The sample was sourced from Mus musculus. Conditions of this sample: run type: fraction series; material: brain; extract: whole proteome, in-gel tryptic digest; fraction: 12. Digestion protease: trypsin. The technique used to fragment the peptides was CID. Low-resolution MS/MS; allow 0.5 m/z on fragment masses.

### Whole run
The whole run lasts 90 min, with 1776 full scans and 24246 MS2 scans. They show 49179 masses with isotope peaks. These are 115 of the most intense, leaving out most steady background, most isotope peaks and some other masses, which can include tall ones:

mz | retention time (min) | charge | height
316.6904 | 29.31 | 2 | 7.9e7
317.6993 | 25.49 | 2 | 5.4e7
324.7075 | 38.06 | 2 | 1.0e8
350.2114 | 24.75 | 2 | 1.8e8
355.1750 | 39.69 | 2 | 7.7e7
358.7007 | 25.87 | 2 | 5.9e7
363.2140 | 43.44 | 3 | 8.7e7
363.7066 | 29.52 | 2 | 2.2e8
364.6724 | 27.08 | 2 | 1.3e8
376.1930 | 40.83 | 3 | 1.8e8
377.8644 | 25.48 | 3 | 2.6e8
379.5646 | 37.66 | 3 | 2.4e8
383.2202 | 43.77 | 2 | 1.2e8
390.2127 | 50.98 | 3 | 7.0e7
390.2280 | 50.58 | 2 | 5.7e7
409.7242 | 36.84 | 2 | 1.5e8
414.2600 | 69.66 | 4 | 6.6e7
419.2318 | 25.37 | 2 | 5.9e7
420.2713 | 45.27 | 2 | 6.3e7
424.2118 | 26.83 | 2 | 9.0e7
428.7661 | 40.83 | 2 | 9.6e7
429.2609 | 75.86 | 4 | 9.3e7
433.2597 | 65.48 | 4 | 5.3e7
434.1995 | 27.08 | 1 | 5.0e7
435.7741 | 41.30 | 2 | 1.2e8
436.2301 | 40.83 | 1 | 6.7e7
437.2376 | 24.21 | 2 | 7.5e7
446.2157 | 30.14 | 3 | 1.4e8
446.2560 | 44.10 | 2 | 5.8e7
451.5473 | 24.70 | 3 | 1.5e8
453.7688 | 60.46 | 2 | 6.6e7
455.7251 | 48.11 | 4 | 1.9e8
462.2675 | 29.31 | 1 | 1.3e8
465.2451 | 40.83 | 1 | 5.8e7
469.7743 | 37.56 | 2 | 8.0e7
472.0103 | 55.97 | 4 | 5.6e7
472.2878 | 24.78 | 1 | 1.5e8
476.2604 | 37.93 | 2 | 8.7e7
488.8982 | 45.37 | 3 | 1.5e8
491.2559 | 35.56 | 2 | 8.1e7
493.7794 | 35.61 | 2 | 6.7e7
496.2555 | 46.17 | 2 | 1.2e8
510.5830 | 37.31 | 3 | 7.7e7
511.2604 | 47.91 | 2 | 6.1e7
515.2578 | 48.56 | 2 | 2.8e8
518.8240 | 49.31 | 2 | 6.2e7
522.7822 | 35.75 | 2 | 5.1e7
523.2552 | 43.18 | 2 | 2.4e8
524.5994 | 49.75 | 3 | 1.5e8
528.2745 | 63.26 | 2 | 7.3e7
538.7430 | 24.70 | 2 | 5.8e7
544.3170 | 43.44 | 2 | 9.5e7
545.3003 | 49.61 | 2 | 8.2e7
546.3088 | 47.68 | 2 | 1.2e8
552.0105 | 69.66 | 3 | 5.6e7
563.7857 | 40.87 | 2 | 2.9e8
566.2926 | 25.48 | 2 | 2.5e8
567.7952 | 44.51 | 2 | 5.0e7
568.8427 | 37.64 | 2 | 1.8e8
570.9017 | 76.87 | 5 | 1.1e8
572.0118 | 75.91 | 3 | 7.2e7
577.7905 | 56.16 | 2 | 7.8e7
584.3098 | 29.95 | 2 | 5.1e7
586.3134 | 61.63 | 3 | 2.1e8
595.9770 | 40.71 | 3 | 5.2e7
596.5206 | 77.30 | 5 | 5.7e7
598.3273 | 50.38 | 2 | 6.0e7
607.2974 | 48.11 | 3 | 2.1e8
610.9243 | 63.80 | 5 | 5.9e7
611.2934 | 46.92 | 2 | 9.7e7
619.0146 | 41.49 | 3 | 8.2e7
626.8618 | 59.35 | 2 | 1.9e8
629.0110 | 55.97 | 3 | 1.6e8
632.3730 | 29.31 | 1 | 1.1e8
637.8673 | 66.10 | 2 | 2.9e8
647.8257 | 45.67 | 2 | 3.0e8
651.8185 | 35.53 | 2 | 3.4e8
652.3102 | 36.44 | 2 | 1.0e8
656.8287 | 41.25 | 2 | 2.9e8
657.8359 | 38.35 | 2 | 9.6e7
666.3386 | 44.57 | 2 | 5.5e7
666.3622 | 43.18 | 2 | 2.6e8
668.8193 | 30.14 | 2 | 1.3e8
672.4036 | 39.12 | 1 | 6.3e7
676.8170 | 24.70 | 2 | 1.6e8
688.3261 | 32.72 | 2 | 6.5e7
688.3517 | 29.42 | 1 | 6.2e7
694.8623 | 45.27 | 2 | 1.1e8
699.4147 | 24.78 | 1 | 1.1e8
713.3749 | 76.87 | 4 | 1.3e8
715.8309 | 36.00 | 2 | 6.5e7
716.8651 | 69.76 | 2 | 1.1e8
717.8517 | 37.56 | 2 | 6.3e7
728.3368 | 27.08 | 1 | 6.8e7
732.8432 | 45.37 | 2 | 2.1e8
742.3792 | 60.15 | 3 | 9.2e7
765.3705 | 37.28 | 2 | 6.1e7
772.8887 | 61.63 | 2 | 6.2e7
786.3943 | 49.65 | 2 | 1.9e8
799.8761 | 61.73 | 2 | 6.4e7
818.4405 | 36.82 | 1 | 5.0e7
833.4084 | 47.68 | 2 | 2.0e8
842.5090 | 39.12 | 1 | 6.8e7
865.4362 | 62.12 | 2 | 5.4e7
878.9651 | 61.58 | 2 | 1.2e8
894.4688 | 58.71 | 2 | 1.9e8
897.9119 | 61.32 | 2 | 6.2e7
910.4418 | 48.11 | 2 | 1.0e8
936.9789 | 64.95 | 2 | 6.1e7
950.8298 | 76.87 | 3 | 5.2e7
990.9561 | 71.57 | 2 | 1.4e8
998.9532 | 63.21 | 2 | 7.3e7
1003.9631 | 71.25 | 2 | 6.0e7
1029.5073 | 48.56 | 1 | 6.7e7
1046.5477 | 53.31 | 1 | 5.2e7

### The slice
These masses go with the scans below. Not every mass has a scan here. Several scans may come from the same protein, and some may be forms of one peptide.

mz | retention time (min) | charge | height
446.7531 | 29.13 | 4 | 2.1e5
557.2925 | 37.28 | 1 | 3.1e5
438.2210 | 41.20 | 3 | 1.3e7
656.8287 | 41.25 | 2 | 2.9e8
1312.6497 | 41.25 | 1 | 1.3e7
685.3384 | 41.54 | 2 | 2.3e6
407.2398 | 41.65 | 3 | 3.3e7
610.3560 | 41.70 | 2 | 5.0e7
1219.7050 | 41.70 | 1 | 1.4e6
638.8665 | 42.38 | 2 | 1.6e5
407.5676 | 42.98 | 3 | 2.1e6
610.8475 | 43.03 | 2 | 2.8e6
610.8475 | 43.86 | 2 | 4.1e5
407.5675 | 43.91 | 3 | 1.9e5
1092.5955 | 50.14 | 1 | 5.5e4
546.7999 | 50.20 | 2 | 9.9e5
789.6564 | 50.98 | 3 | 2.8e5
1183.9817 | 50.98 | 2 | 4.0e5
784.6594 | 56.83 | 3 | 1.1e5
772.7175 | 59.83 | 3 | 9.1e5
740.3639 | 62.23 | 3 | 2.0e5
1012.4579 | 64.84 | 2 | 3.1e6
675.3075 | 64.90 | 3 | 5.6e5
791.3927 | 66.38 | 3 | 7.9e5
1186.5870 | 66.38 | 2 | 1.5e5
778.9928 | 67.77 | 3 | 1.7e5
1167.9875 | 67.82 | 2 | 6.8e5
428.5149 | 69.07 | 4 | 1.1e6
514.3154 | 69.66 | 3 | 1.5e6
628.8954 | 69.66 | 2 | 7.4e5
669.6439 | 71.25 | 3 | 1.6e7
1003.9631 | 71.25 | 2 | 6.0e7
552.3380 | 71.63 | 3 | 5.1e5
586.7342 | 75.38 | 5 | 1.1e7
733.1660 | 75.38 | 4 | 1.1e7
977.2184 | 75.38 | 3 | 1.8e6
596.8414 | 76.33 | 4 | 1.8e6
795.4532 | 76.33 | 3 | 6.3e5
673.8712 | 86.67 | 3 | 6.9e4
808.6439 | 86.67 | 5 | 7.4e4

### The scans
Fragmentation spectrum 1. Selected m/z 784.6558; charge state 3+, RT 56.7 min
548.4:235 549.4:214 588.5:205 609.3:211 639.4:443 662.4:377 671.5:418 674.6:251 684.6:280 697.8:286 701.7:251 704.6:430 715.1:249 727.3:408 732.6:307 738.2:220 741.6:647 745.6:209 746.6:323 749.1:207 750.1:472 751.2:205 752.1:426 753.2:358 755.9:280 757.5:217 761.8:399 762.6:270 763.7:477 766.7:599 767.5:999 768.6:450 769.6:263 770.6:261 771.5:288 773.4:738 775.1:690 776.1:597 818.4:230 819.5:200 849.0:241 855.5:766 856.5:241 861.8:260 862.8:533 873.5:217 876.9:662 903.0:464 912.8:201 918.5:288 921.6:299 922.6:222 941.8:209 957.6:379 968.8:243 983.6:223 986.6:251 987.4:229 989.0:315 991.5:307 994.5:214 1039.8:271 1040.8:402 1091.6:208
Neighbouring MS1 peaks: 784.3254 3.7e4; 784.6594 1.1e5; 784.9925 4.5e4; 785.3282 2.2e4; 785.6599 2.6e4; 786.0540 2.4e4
Possible identities:
1) MTLSDPSEM[Oxidation]DELMSEEAYEK with an M+1 precursor (very low)
2) M[Oxidation]TLSDPSEMDELMSEEAYEK with an M+1 precursor (very low)
3) MTLSDPSEMDELM[Oxidation]SEEAYEK with an M+1 precursor (very low)
Positional isomers that this scan does not fully resolve.
Source protein: Glycine cleavage system H protein, mitochondrial (Gcsh, Q91WK5), if the peptide is right
Fragment ions (best match): 548.4 [b(5)], 639.4 [y(5)], 749.1 [b(13)(2+)], 855.5 [y(7)], 856.5 [y(7) isotope], 921.6 [b(16)(2+)], 986.6 [y(8)]

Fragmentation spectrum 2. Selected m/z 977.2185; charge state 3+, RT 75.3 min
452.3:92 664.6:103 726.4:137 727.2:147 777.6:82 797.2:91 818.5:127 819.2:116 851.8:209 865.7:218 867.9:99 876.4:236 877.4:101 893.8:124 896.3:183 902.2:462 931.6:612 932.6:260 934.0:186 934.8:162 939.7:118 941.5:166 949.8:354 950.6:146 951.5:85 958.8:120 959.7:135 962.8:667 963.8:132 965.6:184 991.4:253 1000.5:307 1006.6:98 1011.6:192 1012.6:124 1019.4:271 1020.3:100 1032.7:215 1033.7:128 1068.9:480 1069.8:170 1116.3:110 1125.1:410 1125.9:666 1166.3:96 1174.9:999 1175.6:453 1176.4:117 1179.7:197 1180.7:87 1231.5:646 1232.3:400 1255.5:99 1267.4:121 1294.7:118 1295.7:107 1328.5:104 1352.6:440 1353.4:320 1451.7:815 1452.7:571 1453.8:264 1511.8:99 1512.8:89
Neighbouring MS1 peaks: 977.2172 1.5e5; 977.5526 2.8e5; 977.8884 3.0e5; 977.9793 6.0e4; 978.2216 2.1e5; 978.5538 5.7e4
Possible identities:
1) LLGNAIVIVLGHHLGKDFTPAAQAAFQK (very high)
Source protein: Hemoglobin subunit beta-2 (Hbb-b2, P02089) (or a close relative)
Fragment ions: 452.3 [b(5)-NH3], 664.6 [b(7)-NH3], 726.4 [b(14)(2+)], 777.6 [b(8)-NH3 or y(22)-H2O(3+)], 797.2 [y(15)(2+)], 818.5 [b(16)(2+)], 865.7 [y(16)(2+) or a(9)], 876.4 [b(17)(2+)], 893.8 [b(9)], 902.2 [y(26)(3+)], 931.6 [y(9)], 932.6 [y(9) isotope], 939.7 [y(27)(3+)], 949.8 [b(18)(2+)], 962.8 [y(18)(2+)], 991.4 [b(19)-H2O(2+)], 1000.5 [b(19)(2+)], 1006.6 [b(10)], 1019.4 [y(19)(2+)], 1032.7 [y(10)], 1033.7 [y(10) isotope], 1068.9 [y(20)(2+)], 1125.1 [y(21)(2+)], 1174.9 [y(22)(2+)], 1179.7 [y(11)], 1180.7 [y(11) isotope], 1231.5 [y(23)(2+)], 1294.7 [y(12)], 1295.7 [y(12) isotope], 1328.5 [b(26)(2+)], 1352.6 [y(26)(2+)]

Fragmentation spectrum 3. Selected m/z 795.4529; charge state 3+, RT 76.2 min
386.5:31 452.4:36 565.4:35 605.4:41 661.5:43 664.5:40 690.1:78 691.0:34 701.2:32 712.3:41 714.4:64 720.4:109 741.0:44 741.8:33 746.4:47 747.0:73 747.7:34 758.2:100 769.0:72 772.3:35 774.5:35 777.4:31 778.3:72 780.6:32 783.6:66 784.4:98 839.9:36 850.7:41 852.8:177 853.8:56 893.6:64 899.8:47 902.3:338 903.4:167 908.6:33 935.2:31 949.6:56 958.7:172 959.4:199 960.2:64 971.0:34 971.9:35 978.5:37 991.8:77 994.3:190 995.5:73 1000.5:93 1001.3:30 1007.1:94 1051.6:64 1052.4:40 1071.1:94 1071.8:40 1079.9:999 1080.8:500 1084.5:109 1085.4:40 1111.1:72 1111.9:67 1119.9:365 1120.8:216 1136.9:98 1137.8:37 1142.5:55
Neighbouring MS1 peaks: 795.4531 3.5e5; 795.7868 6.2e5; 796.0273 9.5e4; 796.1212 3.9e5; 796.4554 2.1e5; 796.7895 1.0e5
Compared with scan 2, the neutral mass is about 545.30 Da lighter. The peaks in common include that scan's b(9) and b(19)(2+). Shifted by that mass, divided by the ion's charge: that scan's y(21)(2+) to 852.8 (y(16)(2+) here), y(22)(2+) to 902.3 (y(17)(2+) here), y(23)(2+) to 958.7 (y(18)(2+) here), y(26)(2+) to 1079.9 (y(21)(2+) here), y(26)(3+) to 720.4 (y(21)(3+) here).
Possible identities:
1) LLGNAIVIVLGHHLGKDFTPAAQ (very high)
Source protein: Hemoglobin subunit beta-2 (Hbb-b2, P02089) (or a close relative)
Fragment ions: 565.4 [b(6)-NH3], 664.5 [b(7)-NH3], 720.4 [y(21)(3+)], 852.8 [y(16)(2+)], 893.6 [b(9)], 902.3 [y(17)(2+)], 958.7 [y(18)(2+)], 994.3 [y(19)(2+)], 1000.5 [b(19)(2+)], 1079.9 [y(21)(2+)], 1084.5 [b(21)(2+)], 1119.9 [b(22)(2+)]

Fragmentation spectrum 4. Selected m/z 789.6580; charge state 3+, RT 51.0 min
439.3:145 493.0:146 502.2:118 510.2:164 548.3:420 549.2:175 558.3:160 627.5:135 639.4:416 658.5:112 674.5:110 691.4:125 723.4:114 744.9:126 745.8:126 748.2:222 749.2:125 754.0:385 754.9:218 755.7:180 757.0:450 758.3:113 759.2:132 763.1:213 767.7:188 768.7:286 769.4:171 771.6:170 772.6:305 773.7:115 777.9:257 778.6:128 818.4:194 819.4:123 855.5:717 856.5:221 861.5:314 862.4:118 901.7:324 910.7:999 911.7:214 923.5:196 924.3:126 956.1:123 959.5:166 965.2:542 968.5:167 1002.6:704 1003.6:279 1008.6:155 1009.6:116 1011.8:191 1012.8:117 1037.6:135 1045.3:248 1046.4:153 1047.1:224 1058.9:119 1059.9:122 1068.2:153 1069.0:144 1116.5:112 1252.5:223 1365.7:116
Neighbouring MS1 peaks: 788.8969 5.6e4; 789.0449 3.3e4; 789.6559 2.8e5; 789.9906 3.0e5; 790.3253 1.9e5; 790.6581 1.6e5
Possible identities:
1) MTLSDPSEM[Oxidation]DELM[Oxidation]SEEAYEK (very high)
Source protein: Glycine cleavage system H protein, mitochondrial (Gcsh, Q91WK5)
Fragment ions: 439.3 [y(3)], 510.2 [y(4)], 548.3 [b(5)], 549.2 [b(5) isotope], 639.4 [y(5)], 748.2 [b(13)-H2O(2+)], 754.0 [y(12)(2+)], 757.0 [b(13)(2+)], 818.4 [y(13)(2+)], 855.5 [y(7)], 856.5 [y(7) isotope], 861.5 [b(8)], 862.4 [b(8) isotope], 910.7 [y(15)(2+)], 965.2 [b(17)(2+)], 1002.6 [y(8)], 1003.6 [y(8) isotope], 1008.6 [b(9)], 1009.6 [b(9) isotope], 1011.8 [y(17)(2+)], 1037.6 [b(18)-H2O(2+)], 1068.2 [y(18)(2+)], 1252.5 [b(11)], 1365.7 [b(12)]

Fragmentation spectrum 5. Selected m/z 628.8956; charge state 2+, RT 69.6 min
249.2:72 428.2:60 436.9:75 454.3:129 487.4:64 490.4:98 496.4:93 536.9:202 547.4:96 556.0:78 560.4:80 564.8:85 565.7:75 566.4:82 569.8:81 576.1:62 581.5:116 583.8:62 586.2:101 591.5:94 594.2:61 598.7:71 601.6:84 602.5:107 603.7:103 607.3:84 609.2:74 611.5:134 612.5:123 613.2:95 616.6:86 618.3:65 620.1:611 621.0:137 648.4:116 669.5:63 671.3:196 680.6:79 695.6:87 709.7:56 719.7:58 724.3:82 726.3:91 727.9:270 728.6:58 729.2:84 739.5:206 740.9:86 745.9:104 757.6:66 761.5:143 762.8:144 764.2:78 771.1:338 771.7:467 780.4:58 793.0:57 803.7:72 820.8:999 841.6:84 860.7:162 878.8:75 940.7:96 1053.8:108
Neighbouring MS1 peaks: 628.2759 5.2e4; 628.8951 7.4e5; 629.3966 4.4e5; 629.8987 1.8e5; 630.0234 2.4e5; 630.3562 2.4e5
Possible identities:
1) AIVIVLGHHLGK (very high)
Source protein: Hemoglobin subunit beta-2 (Hbb-b2, P02089) (or a close relative)
Fragment ions: 454.3 [y(4)], 487.4 [y(9)(2+)], 496.4 [b(5)], 536.9 [y(10)(2+)], 591.5 [y(5)], 620.1 [precursor-H2O(2+)], 648.4 [y(6)], 761.5 [y(7)], 803.7 [b(8)], 860.7 [y(8)], 940.7 [b(9)], 1053.8 [b(10)]

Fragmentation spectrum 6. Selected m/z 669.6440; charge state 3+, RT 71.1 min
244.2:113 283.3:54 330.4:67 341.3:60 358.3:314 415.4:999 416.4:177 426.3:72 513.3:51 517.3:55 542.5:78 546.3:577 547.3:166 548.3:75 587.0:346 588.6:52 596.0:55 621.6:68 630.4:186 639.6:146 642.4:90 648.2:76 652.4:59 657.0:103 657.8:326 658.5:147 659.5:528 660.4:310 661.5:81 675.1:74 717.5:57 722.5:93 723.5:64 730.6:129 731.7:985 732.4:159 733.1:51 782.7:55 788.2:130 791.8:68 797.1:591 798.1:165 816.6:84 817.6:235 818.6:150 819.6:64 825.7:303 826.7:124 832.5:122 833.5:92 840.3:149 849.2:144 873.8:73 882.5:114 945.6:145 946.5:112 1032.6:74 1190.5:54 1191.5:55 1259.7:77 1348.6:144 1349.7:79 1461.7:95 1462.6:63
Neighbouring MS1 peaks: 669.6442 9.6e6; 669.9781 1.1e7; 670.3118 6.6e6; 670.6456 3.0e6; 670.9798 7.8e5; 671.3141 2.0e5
Possible identities:
1) YFDSFGDLSSASAIMGNPK (very high)
Source protein: Hemoglobin subunit beta-2 (Hbb-b2, P02089) (or a close relative)
Fragment ions: 244.2 [y(2)], 283.3 [a(2)], 330.4 [y(6)(2+)], 341.3 [y(3)-NH3], 358.3 [y(3)], 415.4 [y(4)], 416.4 [y(4) isotope], 426.3 [b(3)], 513.3 [b(4)], 546.3 [y(5)], 547.3 [y(5) isotope], 587.0 [b(11)-H2O(2+)], 588.6 [y(12)(2+)], 596.0 [b(11)(2+)], 630.4 [b(12)-H2O(2+)], 639.6 [b(12)(2+)], 642.4 [y(6)-NH3 or b(5)-H2O], 659.5 [y(6)], 717.5 [b(6)], 722.5 [b(14)-H2O(2+)], 730.6 [y(7)], 731.7 [b(14)(2+)], 788.2 [b(15)-H2O(2+)], 797.1 [b(15)(2+)], 816.6 [b(16)-H2O(2+)], 817.6 [y(8)], 818.6 [y(8) isotope], 825.7 [b(16)(2+)], 832.5 [b(7)], 849.2 [y(17)(2+)], 882.5 [b(17)(2+)], 945.6 [b(8)], 946.5 [b(8) isotope], 1032.6 [b(9)], 1190.5 [b(11)], 1259.7 [b(12)-H2O], 1348.6 [b(13)], 1349.7 [b(13) isotope], 1461.7 [b(14)], 1462.6 [b(14) isotope]

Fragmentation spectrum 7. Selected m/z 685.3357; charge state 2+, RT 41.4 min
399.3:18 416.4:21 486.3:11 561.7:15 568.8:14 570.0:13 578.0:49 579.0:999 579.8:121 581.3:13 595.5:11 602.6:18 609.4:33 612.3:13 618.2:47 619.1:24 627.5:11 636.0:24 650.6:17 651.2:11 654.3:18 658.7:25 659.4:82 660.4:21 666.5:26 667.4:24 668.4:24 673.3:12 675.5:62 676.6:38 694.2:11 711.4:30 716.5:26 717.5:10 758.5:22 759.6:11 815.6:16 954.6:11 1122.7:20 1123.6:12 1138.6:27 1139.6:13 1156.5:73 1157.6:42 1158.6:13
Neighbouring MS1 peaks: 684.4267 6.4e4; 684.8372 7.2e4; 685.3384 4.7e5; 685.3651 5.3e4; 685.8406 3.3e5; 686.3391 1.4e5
Possible identities:
1) VNPD[Carbamidomethyl]EVGGEALGR (very low)
2) VNPDE[Carbamidomethyl]VGGEALGR (very low)
3) VNPDEVGGE[Carbamidomethyl]ALGR (very low)
Positional isomers that this scan does not fully resolve.
Source protein: Hemoglobin subunit beta-2 (Hbb-b2, P02089) (or a close relative)
Fragment ions (best match): 416.4 [y(4)], 579.0 [y(11)(2+)], 636.0 [y(12)(2+)], 659.4 [y(7)], 660.4 [y(7) isotope], 711.4 [b(6)], 758.5 [y(8)], 759.6 [y(8) isotope], 1156.5 [y(11)], 1157.6 [y(11) isotope]

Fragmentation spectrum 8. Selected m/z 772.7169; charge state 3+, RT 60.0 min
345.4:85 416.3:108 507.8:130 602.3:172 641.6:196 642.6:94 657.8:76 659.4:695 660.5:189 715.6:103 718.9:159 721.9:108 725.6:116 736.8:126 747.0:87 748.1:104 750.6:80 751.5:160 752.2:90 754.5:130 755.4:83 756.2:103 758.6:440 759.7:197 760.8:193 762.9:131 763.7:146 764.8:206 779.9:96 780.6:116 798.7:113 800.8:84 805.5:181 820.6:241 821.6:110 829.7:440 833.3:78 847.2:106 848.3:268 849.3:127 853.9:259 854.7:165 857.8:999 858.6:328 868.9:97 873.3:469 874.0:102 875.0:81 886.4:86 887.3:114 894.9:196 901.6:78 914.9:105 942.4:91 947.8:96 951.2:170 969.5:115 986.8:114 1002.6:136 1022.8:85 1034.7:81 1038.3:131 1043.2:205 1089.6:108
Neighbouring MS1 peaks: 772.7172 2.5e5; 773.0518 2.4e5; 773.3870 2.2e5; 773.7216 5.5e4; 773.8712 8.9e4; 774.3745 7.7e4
Possible identities: no reliable match

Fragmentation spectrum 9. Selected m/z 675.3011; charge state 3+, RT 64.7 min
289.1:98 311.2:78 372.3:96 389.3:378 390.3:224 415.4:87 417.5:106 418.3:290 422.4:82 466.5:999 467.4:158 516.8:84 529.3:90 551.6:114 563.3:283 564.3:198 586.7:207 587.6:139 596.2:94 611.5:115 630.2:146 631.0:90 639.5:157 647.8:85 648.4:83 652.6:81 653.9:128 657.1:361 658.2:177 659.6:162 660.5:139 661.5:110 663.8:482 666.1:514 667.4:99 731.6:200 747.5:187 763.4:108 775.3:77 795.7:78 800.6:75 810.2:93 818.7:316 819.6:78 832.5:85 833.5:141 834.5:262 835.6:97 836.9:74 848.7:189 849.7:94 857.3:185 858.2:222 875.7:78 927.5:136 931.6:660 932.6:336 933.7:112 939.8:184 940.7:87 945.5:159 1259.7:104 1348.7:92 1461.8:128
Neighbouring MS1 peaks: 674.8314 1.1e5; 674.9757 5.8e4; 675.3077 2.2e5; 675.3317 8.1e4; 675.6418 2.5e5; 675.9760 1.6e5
Compared with scan 6, this peptide measures about 16.97 Da heavier. Recurring here: scan 6's b(7), b(8), b(11)(2+), b(12)(2+), b(13), b(14) and b(14)(2+). Shifted by that mass: scan 6's y(5) to 563.3, y(7) to 747.5, y(8) to 834.5.
Possible identities:
1) YFDSFGDLSSASAIM[Oxidation]GN[Deamidated]PK (high)
Source protein: Hemoglobin subunit beta-2 (Hbb-b2, P02089) (or a close relative)
Fragment ions: 311.2 [b(2)], 516.8 [b(9)(2+)], 551.6 [b(10)-H2O(2+)], 563.3 [y(5)], 596.2 [b(11)(2+)], 639.5 [b(12)(2+)], 666.1 [b(13)-H2O(2+)], 731.6 [b(14)(2+)], 747.5 [y(7)], 832.5 [b(7)], 833.5 [b(16)(2+)], 834.5 [y(8)], 835.6 [y(8) isotope], 927.5 [b(8)-H2O], 939.8 [b(18)(2+)], 945.5 [b(8)], 1348.7 [b(13)], 1461.8 [b(14)]

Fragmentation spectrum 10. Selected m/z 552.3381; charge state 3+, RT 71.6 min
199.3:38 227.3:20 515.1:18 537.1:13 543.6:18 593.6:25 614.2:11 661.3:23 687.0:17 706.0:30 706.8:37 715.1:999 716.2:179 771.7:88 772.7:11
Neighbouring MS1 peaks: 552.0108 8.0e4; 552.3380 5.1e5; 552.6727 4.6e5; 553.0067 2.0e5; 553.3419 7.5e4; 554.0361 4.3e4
Possible identities:
1) LLGN[Deamidated]AIVIVLGHHLGK (low)
Source protein: Hemoglobin subunit beta-2 (Hbb-b2, P02089) (or a close relative), if the peptide is right
Fragment ions: 199.3 [a(2)], 227.3 [b(2)], 593.6 [y(11)(2+)], 706.0 [y(14)-H2O(2+)], 715.1 [y(14)(2+)], 771.7 [y(15)(2+)]

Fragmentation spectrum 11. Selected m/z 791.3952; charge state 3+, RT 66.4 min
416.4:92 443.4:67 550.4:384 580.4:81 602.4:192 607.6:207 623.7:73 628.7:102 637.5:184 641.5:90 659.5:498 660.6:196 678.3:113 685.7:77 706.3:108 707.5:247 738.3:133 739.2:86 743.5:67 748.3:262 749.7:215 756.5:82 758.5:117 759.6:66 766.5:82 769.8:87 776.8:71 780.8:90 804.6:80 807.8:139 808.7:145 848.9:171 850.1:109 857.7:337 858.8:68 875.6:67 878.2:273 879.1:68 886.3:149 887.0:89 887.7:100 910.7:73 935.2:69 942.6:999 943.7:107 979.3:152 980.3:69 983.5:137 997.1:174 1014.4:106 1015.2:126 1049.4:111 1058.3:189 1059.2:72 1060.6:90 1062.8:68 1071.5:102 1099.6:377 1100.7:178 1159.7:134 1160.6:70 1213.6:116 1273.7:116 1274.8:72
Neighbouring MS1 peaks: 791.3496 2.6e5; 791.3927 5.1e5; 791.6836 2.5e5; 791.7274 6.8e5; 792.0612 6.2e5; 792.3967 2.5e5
Possible identities:
1) SAVSC[Carbamidomethyl]LWAK[Carbamidomethyl]VNPDEVGGEALGR (high)
Source protein: Hemoglobin subunit beta-2 (Hbb-b2, P02089) (or a close relative)
Fragment ions: 416.4 [y(4)], 550.4 [y(11)(2+)], 580.4 [b(10)(2+)], 602.4 [y(6)], 607.6 [y(12)(2+)], 623.7 [y(17)(3+)], 637.5 [b(11)(2+)], 641.5 [y(7)-H2O], 659.5 [y(7)], 660.6 [y(7) isotope], 743.5 [b(13)(2+)], 749.7 [y(14)(2+)], 758.5 [y(8)], 759.6 [y(8) isotope], 804.6 [b(7)], 857.7 [b(15)(2+)], 875.6 [b(8)], 878.2 [y(16)(2+)], 886.3 [b(16)(2+)], 887.7 [y(9)], 979.3 [b(18)(2+)], 1014.4 [y(18)(2+) or b(19)(2+)], 1058.3 [y(19)(2+)], 1060.6 [b(9)], 1071.5 [b(20)(2+)], 1099.6 [y(11) or b(21)(2+)], 1159.7 [b(10)], 1160.6 [b(10) isotope], 1213.6 [y(12)], 1273.7 [b(11)], 1274.8 [b(11) isotope]

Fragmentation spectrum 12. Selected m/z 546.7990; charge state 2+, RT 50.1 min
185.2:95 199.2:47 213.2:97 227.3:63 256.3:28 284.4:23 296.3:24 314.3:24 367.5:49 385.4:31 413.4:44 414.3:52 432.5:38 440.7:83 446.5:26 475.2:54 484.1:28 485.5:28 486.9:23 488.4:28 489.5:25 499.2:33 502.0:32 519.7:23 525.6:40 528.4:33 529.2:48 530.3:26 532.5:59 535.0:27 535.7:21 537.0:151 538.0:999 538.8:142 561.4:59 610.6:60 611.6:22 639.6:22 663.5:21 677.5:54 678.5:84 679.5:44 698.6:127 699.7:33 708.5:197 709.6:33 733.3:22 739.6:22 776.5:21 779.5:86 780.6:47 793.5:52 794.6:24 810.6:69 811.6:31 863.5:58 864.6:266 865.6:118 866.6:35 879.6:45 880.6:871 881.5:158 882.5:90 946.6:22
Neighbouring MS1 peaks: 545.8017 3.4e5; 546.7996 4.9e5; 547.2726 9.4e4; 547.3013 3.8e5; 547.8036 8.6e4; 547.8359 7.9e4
Possible identities:
1) VITAFN[Deamidated]EGLK (very high)
Source protein: Hemoglobin subunit beta-2 (Hbb-b2, P02089) (or a close relative)
Fragment ions: 185.2 [a(2)], 213.2 [b(2)], 296.3 [b(3)-H2O], 314.3 [b(3)], 385.4 [b(4)], 446.5 [y(4)], 532.5 [b(5)], 538.0 [precursor-H2O(2+)], 561.4 [y(5)], 708.5 [y(6)], 709.6 [y(6) isotope], 776.5 [b(7)], 779.5 [y(7)], 780.6 [y(7) isotope], 880.6 [y(8)], 881.5 [y(8) isotope], 946.6 [b(9)]

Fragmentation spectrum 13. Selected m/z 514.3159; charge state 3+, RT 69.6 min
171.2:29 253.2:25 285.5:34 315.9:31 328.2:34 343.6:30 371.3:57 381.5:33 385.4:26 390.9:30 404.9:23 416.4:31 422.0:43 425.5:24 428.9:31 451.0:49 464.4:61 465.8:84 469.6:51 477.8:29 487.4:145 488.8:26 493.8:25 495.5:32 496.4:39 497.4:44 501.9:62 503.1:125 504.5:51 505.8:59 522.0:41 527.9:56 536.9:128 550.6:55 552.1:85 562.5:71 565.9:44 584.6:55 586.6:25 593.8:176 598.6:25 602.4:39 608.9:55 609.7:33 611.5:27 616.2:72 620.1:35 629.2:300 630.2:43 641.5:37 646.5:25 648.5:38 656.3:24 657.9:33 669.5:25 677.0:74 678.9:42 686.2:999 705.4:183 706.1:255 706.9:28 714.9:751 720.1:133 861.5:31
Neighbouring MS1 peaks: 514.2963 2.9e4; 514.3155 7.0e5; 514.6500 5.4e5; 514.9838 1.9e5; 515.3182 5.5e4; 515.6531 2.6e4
Possible identities:
1) LGNAIVIVLGHHLGK (very high)
Source protein: Hemoglobin subunit beta-2 (Hbb-b2, P02089) (or a close relative)
Fragment ions: 171.2 [b(2)], 465.8 [b(14)(3+)], 487.4 [y(9)(2+)], 536.9 [y(10)(2+)], 593.8 [y(11)(2+)], 629.2 [y(12)(2+)], 686.2 [y(13)(2+)], 706.1 [y(14)-NH3(2+)]

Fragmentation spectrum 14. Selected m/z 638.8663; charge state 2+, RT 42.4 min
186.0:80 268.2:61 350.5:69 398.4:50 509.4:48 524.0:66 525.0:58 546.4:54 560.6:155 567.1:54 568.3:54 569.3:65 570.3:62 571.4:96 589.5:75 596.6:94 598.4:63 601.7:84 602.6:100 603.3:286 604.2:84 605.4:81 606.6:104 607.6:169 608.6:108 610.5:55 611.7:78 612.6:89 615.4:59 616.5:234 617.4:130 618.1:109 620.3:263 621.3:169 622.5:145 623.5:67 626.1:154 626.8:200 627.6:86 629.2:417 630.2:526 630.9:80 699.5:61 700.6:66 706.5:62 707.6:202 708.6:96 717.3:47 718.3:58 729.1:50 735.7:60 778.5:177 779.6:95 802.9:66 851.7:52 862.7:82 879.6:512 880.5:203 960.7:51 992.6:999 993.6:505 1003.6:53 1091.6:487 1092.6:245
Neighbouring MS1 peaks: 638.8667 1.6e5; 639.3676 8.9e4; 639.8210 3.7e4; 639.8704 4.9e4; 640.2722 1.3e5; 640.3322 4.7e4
Possible identities:
1) K[Carbamidomethyl]VITAFNEGLK (low)
2) [Carbamidomethyl]-KVITAFNEGLK (very low)
Positional isomers that this scan does not fully resolve.
Source protein: Hemoglobin subunit beta-2 (Hbb-b2, P02089) (or a close relative)
Fragment ions (best match): 268.2 [b(2)-NH3], 398.4 [b(3)], 546.4 [y(10)(2+)], 560.6 [y(5)], 630.2 [precursor-H2O(2+)], 699.5 [b(6)-H2O], 700.6 [b(6)-NH3], 707.6 [y(6)], 708.6 [y(6) isotope], 778.5 [y(7)], 779.6 [y(7) isotope], 879.6 [y(8)], 880.5 [y(8) isotope], 960.7 [b(8)], 992.6 [y(9)], 993.6 [y(9) isotope], 1091.6 [y(10)], 1092.6 [y(10) isotope]

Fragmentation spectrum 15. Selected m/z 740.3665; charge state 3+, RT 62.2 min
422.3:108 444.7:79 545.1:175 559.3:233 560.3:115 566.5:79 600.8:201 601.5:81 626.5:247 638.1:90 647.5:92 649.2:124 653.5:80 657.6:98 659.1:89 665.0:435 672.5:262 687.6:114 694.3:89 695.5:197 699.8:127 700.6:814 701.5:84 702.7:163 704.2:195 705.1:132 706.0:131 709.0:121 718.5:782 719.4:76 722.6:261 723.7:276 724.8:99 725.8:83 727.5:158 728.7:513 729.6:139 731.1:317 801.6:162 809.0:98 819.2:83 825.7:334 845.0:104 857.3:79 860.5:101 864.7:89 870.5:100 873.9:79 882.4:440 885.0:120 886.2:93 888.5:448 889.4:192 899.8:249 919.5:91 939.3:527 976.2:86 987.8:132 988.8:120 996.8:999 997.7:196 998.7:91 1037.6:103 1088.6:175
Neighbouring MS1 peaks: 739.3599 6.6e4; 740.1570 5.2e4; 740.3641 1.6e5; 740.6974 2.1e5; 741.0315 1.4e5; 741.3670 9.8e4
Possible identities:
1) NLDNLK[Carbamidomethyl]GTFASLSELHC[Carbamidomethyl]DK (moderate)
Source protein: Hemoglobin subunit beta-2 (Hbb-b2, P02089) (or a close relative), if the peptide is right
Fragment ions: 422.3 [y(3)], 444.7 [y(7)(2+)], 559.3 [y(4)], 560.3 [y(4) isotope], 566.5 [b(10)(2+)], 653.5 [b(17)(3+)], 657.6 [b(12)-H2O(2+)], 665.0 [y(17)(3+)], 672.5 [y(5)], 727.5 [a(6)], 801.6 [y(6)], 825.7 [y(14)(2+)], 870.5 [y(7)-H2O], 882.4 [y(15)(2+)], 888.5 [y(7)], 889.4 [y(7) isotope], 899.8 [b(16)(2+)], 939.3 [y(16)(2+)], 996.8 [y(17)(2+)], 1088.6 [y(9)]

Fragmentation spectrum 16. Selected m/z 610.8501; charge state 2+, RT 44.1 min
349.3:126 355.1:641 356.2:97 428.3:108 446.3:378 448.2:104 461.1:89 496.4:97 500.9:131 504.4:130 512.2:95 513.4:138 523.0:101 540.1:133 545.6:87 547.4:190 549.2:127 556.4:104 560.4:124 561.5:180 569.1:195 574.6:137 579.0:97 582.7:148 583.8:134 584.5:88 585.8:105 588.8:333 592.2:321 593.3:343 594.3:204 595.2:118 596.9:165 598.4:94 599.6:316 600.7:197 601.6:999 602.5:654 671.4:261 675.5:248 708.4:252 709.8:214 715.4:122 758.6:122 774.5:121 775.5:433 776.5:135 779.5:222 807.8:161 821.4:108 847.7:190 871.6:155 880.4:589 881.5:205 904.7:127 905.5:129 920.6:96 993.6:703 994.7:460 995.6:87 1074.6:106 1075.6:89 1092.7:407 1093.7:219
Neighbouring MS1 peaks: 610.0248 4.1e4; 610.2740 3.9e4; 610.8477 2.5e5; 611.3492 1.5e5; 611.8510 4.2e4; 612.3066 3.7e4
Compared with scan 12, the neutral mass is about 128.10 Da heavier. Shared peaks include scan 12's y(4), y(5), y(6), y(7) and y(8). Moved by the same mass: scan 12's b(4) to 513.4 (b(5) here), b(9) to 1074.6 (b(10) here).
Possible identities:
1) KVITAFN[Deamidated]EGLK (very high)
Source protein: Hemoglobin subunit beta-2 (Hbb-b2, P02089) (or a close relative)
Fragment ions: 355.1 [y(6)(2+)], 428.3 [y(4)-H2O], 446.3 [y(4)], 496.4 [b(5)-NH3], 513.4 [b(5)], 561.5 [y(5)], 601.6 [precursor-H2O(2+)], 708.4 [y(6)], 775.5 [b(7)], 776.5 [b(7) isotope], 779.5 [y(7)], 880.4 [y(8)], 881.5 [y(8) isotope], 993.6 [y(9)], 994.7 [y(9) isotope], 1074.6 [b(10)], 1092.7 [y(10)], 1093.7 [y(10) isotope]

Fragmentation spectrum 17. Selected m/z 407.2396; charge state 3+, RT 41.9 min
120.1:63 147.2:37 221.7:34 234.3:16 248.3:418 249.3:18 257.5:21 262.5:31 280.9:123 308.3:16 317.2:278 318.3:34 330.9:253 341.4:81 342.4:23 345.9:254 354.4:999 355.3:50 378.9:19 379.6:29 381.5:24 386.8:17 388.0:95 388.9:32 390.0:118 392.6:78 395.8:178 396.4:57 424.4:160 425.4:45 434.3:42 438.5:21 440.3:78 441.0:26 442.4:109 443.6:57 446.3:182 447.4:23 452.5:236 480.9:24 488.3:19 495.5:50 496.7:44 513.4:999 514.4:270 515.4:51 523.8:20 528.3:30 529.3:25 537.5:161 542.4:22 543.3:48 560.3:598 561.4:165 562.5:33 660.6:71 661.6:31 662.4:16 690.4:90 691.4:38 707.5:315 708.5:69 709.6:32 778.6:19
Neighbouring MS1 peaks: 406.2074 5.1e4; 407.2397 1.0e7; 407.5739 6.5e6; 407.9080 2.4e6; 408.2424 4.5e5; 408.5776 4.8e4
Possible identities:
1) KVITAFNEGLK (very high)
Source protein: Hemoglobin subunit beta-2 (Hbb-b2, P02089) (or a close relative)
Fragment ions: 147.2 [y(1)], 248.3 [b(5)-H2O(2+)], 280.9 [y(5)(2+)], 317.2 [y(3)], 330.9 [b(6)(2+)], 341.4 [b(3)], 354.4 [y(6)(2+)], 388.0 [b(7)(2+)], 390.0 [y(7)(2+)], 424.4 [b(4)-H2O], 440.3 [y(8)(2+)], 442.4 [b(4)], 446.3 [y(4)], 447.4 [y(4) isotope], 452.5 [b(8)(2+)], 480.9 [b(9)(2+)], 513.4 [b(5)], 514.4 [b(5) isotope], 537.5 [b(10)(2+) or y(10)-H2O(2+)], 560.3 [y(5)], 561.4 [y(5) isotope], 660.6 [b(6)], 661.6 [b(6) isotope], 690.4 [y(6)-NH3], 691.4 [y(6)-NH3 isotope], 707.5 [y(6)], 708.5 [y(6) isotope]

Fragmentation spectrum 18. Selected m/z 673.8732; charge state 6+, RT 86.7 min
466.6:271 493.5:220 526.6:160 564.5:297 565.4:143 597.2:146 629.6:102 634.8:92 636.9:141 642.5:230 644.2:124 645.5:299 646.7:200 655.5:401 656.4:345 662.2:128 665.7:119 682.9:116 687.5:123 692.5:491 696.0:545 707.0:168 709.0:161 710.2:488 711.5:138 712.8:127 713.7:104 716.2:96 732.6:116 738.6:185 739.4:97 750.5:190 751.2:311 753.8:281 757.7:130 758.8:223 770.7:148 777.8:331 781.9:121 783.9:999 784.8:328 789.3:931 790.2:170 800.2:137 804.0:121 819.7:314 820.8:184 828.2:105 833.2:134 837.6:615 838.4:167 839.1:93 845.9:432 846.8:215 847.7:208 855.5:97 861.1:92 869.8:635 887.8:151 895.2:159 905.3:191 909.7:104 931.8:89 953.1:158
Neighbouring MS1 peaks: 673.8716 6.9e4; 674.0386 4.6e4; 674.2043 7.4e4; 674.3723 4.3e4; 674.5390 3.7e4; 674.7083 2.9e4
Possible identities:
1) LHVDPENFRLLGNAIVIVLGHHLGKDFTPAAQAAFQK with an M+1 precursor (very low)
2) LHVDPENFRLLGN[Deamidated]AIVIVLGHHLGKDFTPAAQAAFQK (very low)
3) LHVDPEN[Deamidated]FRLLGNAIVIVLGHHLGKDFTPAAQAAFQK (very low)
The 1 Da shift has two readings: isotope or deamidation.
Source protein: Hemoglobin subunit beta-2 (Hbb-b2, P02089) (or a close relative), if the peptide is right
Fragment ions (best match): 493.5 [y(4)], 564.5 [y(5)], 565.4 [y(5) isotope], 692.5 [y(6)], 783.9 [y(22)(3+)], 789.3 [b(14)(2+)], 845.9 [b(15)(2+)], 931.8 [y(9)]

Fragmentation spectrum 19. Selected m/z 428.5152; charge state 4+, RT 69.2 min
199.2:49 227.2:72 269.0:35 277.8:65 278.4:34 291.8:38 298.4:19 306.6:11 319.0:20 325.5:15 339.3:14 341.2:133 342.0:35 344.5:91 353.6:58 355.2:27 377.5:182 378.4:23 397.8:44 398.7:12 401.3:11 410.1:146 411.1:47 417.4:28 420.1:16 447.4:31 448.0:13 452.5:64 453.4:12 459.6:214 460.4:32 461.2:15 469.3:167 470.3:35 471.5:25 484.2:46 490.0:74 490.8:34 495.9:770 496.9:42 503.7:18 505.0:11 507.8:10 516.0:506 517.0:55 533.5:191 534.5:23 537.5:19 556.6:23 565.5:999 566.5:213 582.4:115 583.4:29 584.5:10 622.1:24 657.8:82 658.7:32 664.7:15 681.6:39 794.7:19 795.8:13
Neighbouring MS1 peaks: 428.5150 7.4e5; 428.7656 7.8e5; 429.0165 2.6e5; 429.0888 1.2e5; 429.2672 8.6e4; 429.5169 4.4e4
Possible identities:
1) LLGNAIVIVLGH[Carbamidomethyl]HLGK (very low)
2) LLGNAIVIVLGHH[Carbamidomethyl]LGK (very low)
Positional isomers that this scan does not fully resolve.
Source protein: Hemoglobin subunit beta-2 (Hbb-b2, P02089) (or a close relative), if the peptide is right
Fragment ions (best match): 227.2 [b(2)], 341.2 [b(7)(2+)], 377.5 [y(10)(3+)], 397.8 [b(8)(2+)], 410.1 [y(7)(2+)], 447.4 [b(9)(2+)], 459.6 [y(8)(2+)], 469.3 [b(5)], 470.3 [b(5) isotope], 495.9 [y(14)(3+)], 516.0 [y(9)(2+)], 533.5 [y(15)(3+)], 565.5 [y(10)(2+)], 582.4 [b(6)], 583.4 [b(6) isotope], 622.1 [y(11)(2+)], 657.8 [y(12)(2+)], 681.6 [b(7)]

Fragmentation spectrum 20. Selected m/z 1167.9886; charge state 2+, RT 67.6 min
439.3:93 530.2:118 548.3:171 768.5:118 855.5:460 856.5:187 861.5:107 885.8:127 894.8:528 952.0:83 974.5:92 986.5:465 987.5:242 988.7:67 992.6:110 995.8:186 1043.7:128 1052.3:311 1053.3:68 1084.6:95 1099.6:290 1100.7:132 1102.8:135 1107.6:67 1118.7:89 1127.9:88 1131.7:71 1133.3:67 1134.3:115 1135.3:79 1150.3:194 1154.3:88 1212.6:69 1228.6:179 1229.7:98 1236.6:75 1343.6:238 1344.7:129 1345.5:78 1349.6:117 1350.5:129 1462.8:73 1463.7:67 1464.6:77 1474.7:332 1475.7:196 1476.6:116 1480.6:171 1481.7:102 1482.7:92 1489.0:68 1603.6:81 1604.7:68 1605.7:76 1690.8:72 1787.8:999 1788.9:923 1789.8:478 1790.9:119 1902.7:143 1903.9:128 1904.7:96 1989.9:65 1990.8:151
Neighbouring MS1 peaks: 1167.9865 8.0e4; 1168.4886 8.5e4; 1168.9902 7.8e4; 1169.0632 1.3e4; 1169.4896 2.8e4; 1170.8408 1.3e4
Against scan 4, this peptide measures about 31.99 Da lighter. Shared peaks include scan 4's b(5), b(8), y(3) and y(7). Shifted by that mass, divided by the ion's charge: that scan's y(15)(2+) to 894.8, y(17)(2+) to 995.8, y(18)(2+) to 1052.3.
Possible identities:
1) MTLSDPSEMDELMSEEAYEK (very high)
Source protein: Glycine cleavage system H protein, mitochondrial (Gcsh, Q91WK5)
Fragment ions: 439.3 [y(3)], 530.2 [b(5)-H2O], 548.3 [b(5)], 768.5 [y(6)], 855.5 [y(7)], 856.5 [y(7) isotope], 861.5 [b(8)], 894.8 [y(15)(2+)], 952.0 [y(16)(2+)], 974.5 [b(9)-H2O], 986.5 [y(8)], 987.5 [y(8) isotope], 992.6 [b(9)], 995.8 [y(17)(2+)], 1052.3 [y(18)(2+)], 1099.6 [y(9)], 1100.7 [y(9) isotope], 1102.8 [y(19)(2+)], 1107.6 [b(10)], 1228.6 [y(10)], 1229.7 [y(10) isotope], 1236.6 [b(11)], 1343.6 [y(11)], 1344.7 [y(11) isotope], 1349.6 [b(12)], 1462.8 [b(13)-H2O], 1463.7 [b(13)-H2O isotope], 1474.7 [y(12)], 1475.7 [y(12) isotope], 1480.6 [b(13)], 1481.7 [b(13) isotope], 1603.6 [y(13)], 1604.7 [y(13) isotope], 1690.8 [y(14)], 1787.8 [y(15)], 1788.9 [y(15) isotope], 1902.7 [y(16)], 1903.9 [y(16) isotope], 1989.9 [y(17)]

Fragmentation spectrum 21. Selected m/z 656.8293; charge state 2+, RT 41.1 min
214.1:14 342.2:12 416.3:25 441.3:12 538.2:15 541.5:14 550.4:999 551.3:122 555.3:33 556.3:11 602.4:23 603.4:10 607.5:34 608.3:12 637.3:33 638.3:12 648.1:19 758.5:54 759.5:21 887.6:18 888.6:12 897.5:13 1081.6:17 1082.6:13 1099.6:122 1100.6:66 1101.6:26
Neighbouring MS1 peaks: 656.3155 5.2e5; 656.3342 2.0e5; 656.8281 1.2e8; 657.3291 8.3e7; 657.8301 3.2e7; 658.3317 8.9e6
Against scan 11, the neutral mass is about 1059.52 Da lighter. Recurring here: scan 11's y(4), y(6), y(8), y(11)(2+) and y(12)(2+).
Possible identities:
1) VNPDEVGGEALGR (very high)
Source protein: Hemoglobin subunit beta-2 (Hbb-b2, P02089) (or a close relative)
Fragment ions: 416.3 [y(4)], 538.2 [b(5)-NH3], 550.4 [y(11)(2+)], 555.3 [b(5)], 556.3 [b(5) isotope], 602.4 [y(6)], 603.4 [y(6) isotope], 607.5 [y(12)(2+)], 637.3 [b(6)-NH3], 638.3 [b(6)-NH3 isotope], 758.5 [y(8)], 759.5 [y(8) isotope], 897.5 [b(9)], 1099.6 [y(11)], 1100.6 [y(11) isotope]

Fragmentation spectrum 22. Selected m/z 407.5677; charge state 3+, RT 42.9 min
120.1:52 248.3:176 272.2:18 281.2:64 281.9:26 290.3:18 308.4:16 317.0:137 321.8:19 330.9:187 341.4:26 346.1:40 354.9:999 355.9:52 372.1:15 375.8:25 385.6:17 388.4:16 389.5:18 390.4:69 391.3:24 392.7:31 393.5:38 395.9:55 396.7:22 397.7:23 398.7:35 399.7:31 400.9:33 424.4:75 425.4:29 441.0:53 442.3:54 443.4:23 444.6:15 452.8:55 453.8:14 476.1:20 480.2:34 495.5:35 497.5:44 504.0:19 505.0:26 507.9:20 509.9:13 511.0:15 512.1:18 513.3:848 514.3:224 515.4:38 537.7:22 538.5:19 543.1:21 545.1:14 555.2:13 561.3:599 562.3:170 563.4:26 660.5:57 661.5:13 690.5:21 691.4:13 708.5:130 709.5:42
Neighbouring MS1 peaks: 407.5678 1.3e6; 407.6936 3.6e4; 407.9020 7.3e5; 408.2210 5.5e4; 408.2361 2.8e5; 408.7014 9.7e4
The same neutral mass as scan 16, at another charge. Recurring here: scan 16's b(5), y(5), y(6) and y(6)(2+).
Possible identities:
1) KVITAFN[Deamidated]EGLK (very high)
Source protein: Hemoglobin subunit beta-2 (Hbb-b2, P02089) (or a close relative)
Fragment ions: 120.1 [imm. F], 248.3 [b(5)-H2O(2+)], 281.2 [y(5)(2+)], 317.0 [y(3)], 330.9 [b(6)(2+)], 354.9 [y(6)(2+)], 390.4 [y(7)(2+)], 441.0 [y(8)(2+)], 442.3 [b(4)], 452.8 [b(8)(2+)], 497.5 [y(9)(2+)], 513.3 [b(5)], 514.3 [b(5) isotope], 561.3 [y(5)], 562.3 [y(5) isotope], 660.5 [b(6)], 661.5 [b(6) isotope], 708.5 [y(6)], 709.5 [y(6) isotope]

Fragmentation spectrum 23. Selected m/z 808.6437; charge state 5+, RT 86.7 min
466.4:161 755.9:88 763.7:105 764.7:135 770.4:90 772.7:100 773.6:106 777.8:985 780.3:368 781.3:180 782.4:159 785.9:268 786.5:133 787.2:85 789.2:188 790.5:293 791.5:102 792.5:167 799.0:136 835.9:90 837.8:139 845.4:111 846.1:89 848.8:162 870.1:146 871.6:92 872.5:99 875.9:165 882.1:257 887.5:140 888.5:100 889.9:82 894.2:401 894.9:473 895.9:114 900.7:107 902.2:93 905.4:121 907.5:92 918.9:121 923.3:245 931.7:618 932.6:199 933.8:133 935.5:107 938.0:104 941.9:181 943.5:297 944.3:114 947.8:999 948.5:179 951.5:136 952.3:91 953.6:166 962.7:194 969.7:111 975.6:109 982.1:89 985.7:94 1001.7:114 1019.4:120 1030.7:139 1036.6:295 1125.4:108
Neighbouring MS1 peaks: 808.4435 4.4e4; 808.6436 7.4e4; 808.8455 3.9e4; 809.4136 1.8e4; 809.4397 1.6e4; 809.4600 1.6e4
Possible identities:
1) LHVDPENFRLLGNAIVIVLGHHLGKDFTPAAQAAFQK with an M+2 precursor (high)
Source protein: Hemoglobin subunit beta-2 (Hbb-b2, P02089) (or a close relative)
Fragment ions: 789.2 [b(14)(2+)], 894.9 [b(16)(2+)], 931.7 [y(9)], 932.6 [y(9) isotope], 962.7 [y(18)(2+)], 1125.4 [y(21)(2+)]

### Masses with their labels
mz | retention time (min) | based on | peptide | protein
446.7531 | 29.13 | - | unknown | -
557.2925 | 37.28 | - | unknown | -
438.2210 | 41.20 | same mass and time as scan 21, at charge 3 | VNPDEVGGEALGR | Hbb-b2 (or a close relative)
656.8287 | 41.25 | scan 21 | VNPDEVGGEALGR | Hbb-b2 (or a close relative)
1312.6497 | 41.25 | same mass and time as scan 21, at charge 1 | VNPDEVGGEALGR | Hbb-b2 (or a close relative)
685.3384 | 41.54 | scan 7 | VNPD[Carbamidomethyl]EVGGEALGR (site uncertain) | Hbb-b2 (or a close relative)
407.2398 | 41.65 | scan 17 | KVITAFNEGLK | Hbb-b2 (or a close relative)
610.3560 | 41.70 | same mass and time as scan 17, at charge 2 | KVITAFNEGLK | Hbb-b2 (or a close relative)
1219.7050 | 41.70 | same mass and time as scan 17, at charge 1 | KVITAFNEGLK | Hbb-b2 (or a close relative)
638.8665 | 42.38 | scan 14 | K[Carbamidomethyl]VITAFNEGLK (site uncertain) | Hbb-b2 (or a close relative)
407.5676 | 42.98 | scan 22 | KVITAFN[Deamidated]EGLK | Hbb-b2 (or a close relative)
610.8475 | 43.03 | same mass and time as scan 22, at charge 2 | KVITAFN[Deamidated]EGLK | Hbb-b2 (or a close relative)
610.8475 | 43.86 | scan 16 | KVITAFN[Deamidated]EGLK | Hbb-b2 (or a close relative)
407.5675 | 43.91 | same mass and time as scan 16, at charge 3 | KVITAFN[Deamidated]EGLK | Hbb-b2 (or a close relative)
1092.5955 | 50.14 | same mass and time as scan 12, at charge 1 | VITAFN[Deamidated]EGLK | Hbb-b2 (or a close relative)
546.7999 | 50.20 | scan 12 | VITAFN[Deamidated]EGLK | Hbb-b2 (or a close relative)
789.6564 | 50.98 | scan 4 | MTLSDPSEM[Oxidation]DELM[Oxidation]SEEAYEK | Gcsh
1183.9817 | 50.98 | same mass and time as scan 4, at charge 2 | MTLSDPSEM[Oxidation]DELM[Oxidation]SEEAYEK | Gcsh
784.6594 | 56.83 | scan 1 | MTLSDPSEM[Oxidation]DELMSEEAYEK with an M+1 precursor (only a guess) | Gcsh, if the peptide is right
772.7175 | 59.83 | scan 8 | unknown | -
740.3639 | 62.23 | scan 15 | NLDNLK[Carbamidomethyl]GTFASLSELHC[Carbamidomethyl]DK (uncertain) | Hbb-b2 (or a close relative), if the peptide is right
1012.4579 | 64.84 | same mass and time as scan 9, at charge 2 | YFDSFGDLSSASAIM[Oxidation]GN[Deamidated]PK | Hbb-b2 (or a close relative)
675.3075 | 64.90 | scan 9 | YFDSFGDLSSASAIM[Oxidation]GN[Deamidated]PK | Hbb-b2 (or a close relative)
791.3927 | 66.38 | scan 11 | SAVSC[Carbamidomethyl]LWAK[Carbamidomethyl]VNPDEVGGEALGR | Hbb-b2 (or a close relative)
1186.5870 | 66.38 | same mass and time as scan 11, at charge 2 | SAVSC[Carbamidomethyl]LWAK[Carbamidomethyl]VNPDEVGGEALGR | Hbb-b2 (or a close relative)
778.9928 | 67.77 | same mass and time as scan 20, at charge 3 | MTLSDPSEMDELMSEEAYEK | Gcsh
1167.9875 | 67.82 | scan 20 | MTLSDPSEMDELMSEEAYEK | Gcsh
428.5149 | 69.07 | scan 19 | LLGNAIVIVLGH[Carbamidomethyl]HLGK (only a guess) | Hbb-b2 (or a close relative), if the peptide is right
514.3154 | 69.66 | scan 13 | LGNAIVIVLGHHLGK | Hbb-b2 (or a close relative)
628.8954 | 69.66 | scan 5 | AIVIVLGHHLGK | Hbb-b2 (or a close relative)
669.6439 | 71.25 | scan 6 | YFDSFGDLSSASAIMGNPK | Hbb-b2 (or a close relative)
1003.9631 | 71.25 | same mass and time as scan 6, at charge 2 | YFDSFGDLSSASAIMGNPK | Hbb-b2 (or a close relative)
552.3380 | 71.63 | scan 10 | LLGN[Deamidated]AIVIVLGHHLGK (uncertain) | Hbb-b2 (or a close relative), if the peptide is right
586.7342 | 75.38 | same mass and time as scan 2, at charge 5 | LLGNAIVIVLGHHLGKDFTPAAQAAFQK | Hbb-b2 (or a close relative)
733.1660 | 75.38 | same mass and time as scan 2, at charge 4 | LLGNAIVIVLGHHLGKDFTPAAQAAFQK | Hbb-b2 (or a close relative)
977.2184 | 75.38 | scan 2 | LLGNAIVIVLGHHLGKDFTPAAQAAFQK | Hbb-b2 (or a close relative)
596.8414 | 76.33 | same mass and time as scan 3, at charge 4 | LLGNAIVIVLGHHLGKDFTPAAQ | Hbb-b2 (or a close relative)
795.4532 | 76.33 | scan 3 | LLGNAIVIVLGHHLGKDFTPAAQ | Hbb-b2 (or a close relative)
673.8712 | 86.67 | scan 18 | LHVDPENFRLLGNAIVIVLGHHLGKDFTPAAQAAFQK with an M+1 precursor (only a guess) | Hbb-b2 (or a close relative), if the peptide is right
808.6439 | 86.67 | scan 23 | LHVDPENFRLLGNAIVIVLGHHLGKDFTPAAQAAFQK with an M+2 precursor | Hbb-b2 (or a close relative)

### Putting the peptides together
- Scans 2, 3, 5, 6, 7, 9, 11, 12, 13, 14, 16, 17, 21, 22 and 23: 10 peptides of Hemoglobin subunit beta-2 (Hbb-b2, P02089). These scans cover residues 10-31, 42-60, 67-77 and 97-133 of its 147 residues. Scans 10, 15, 18 and 19 may belong here too.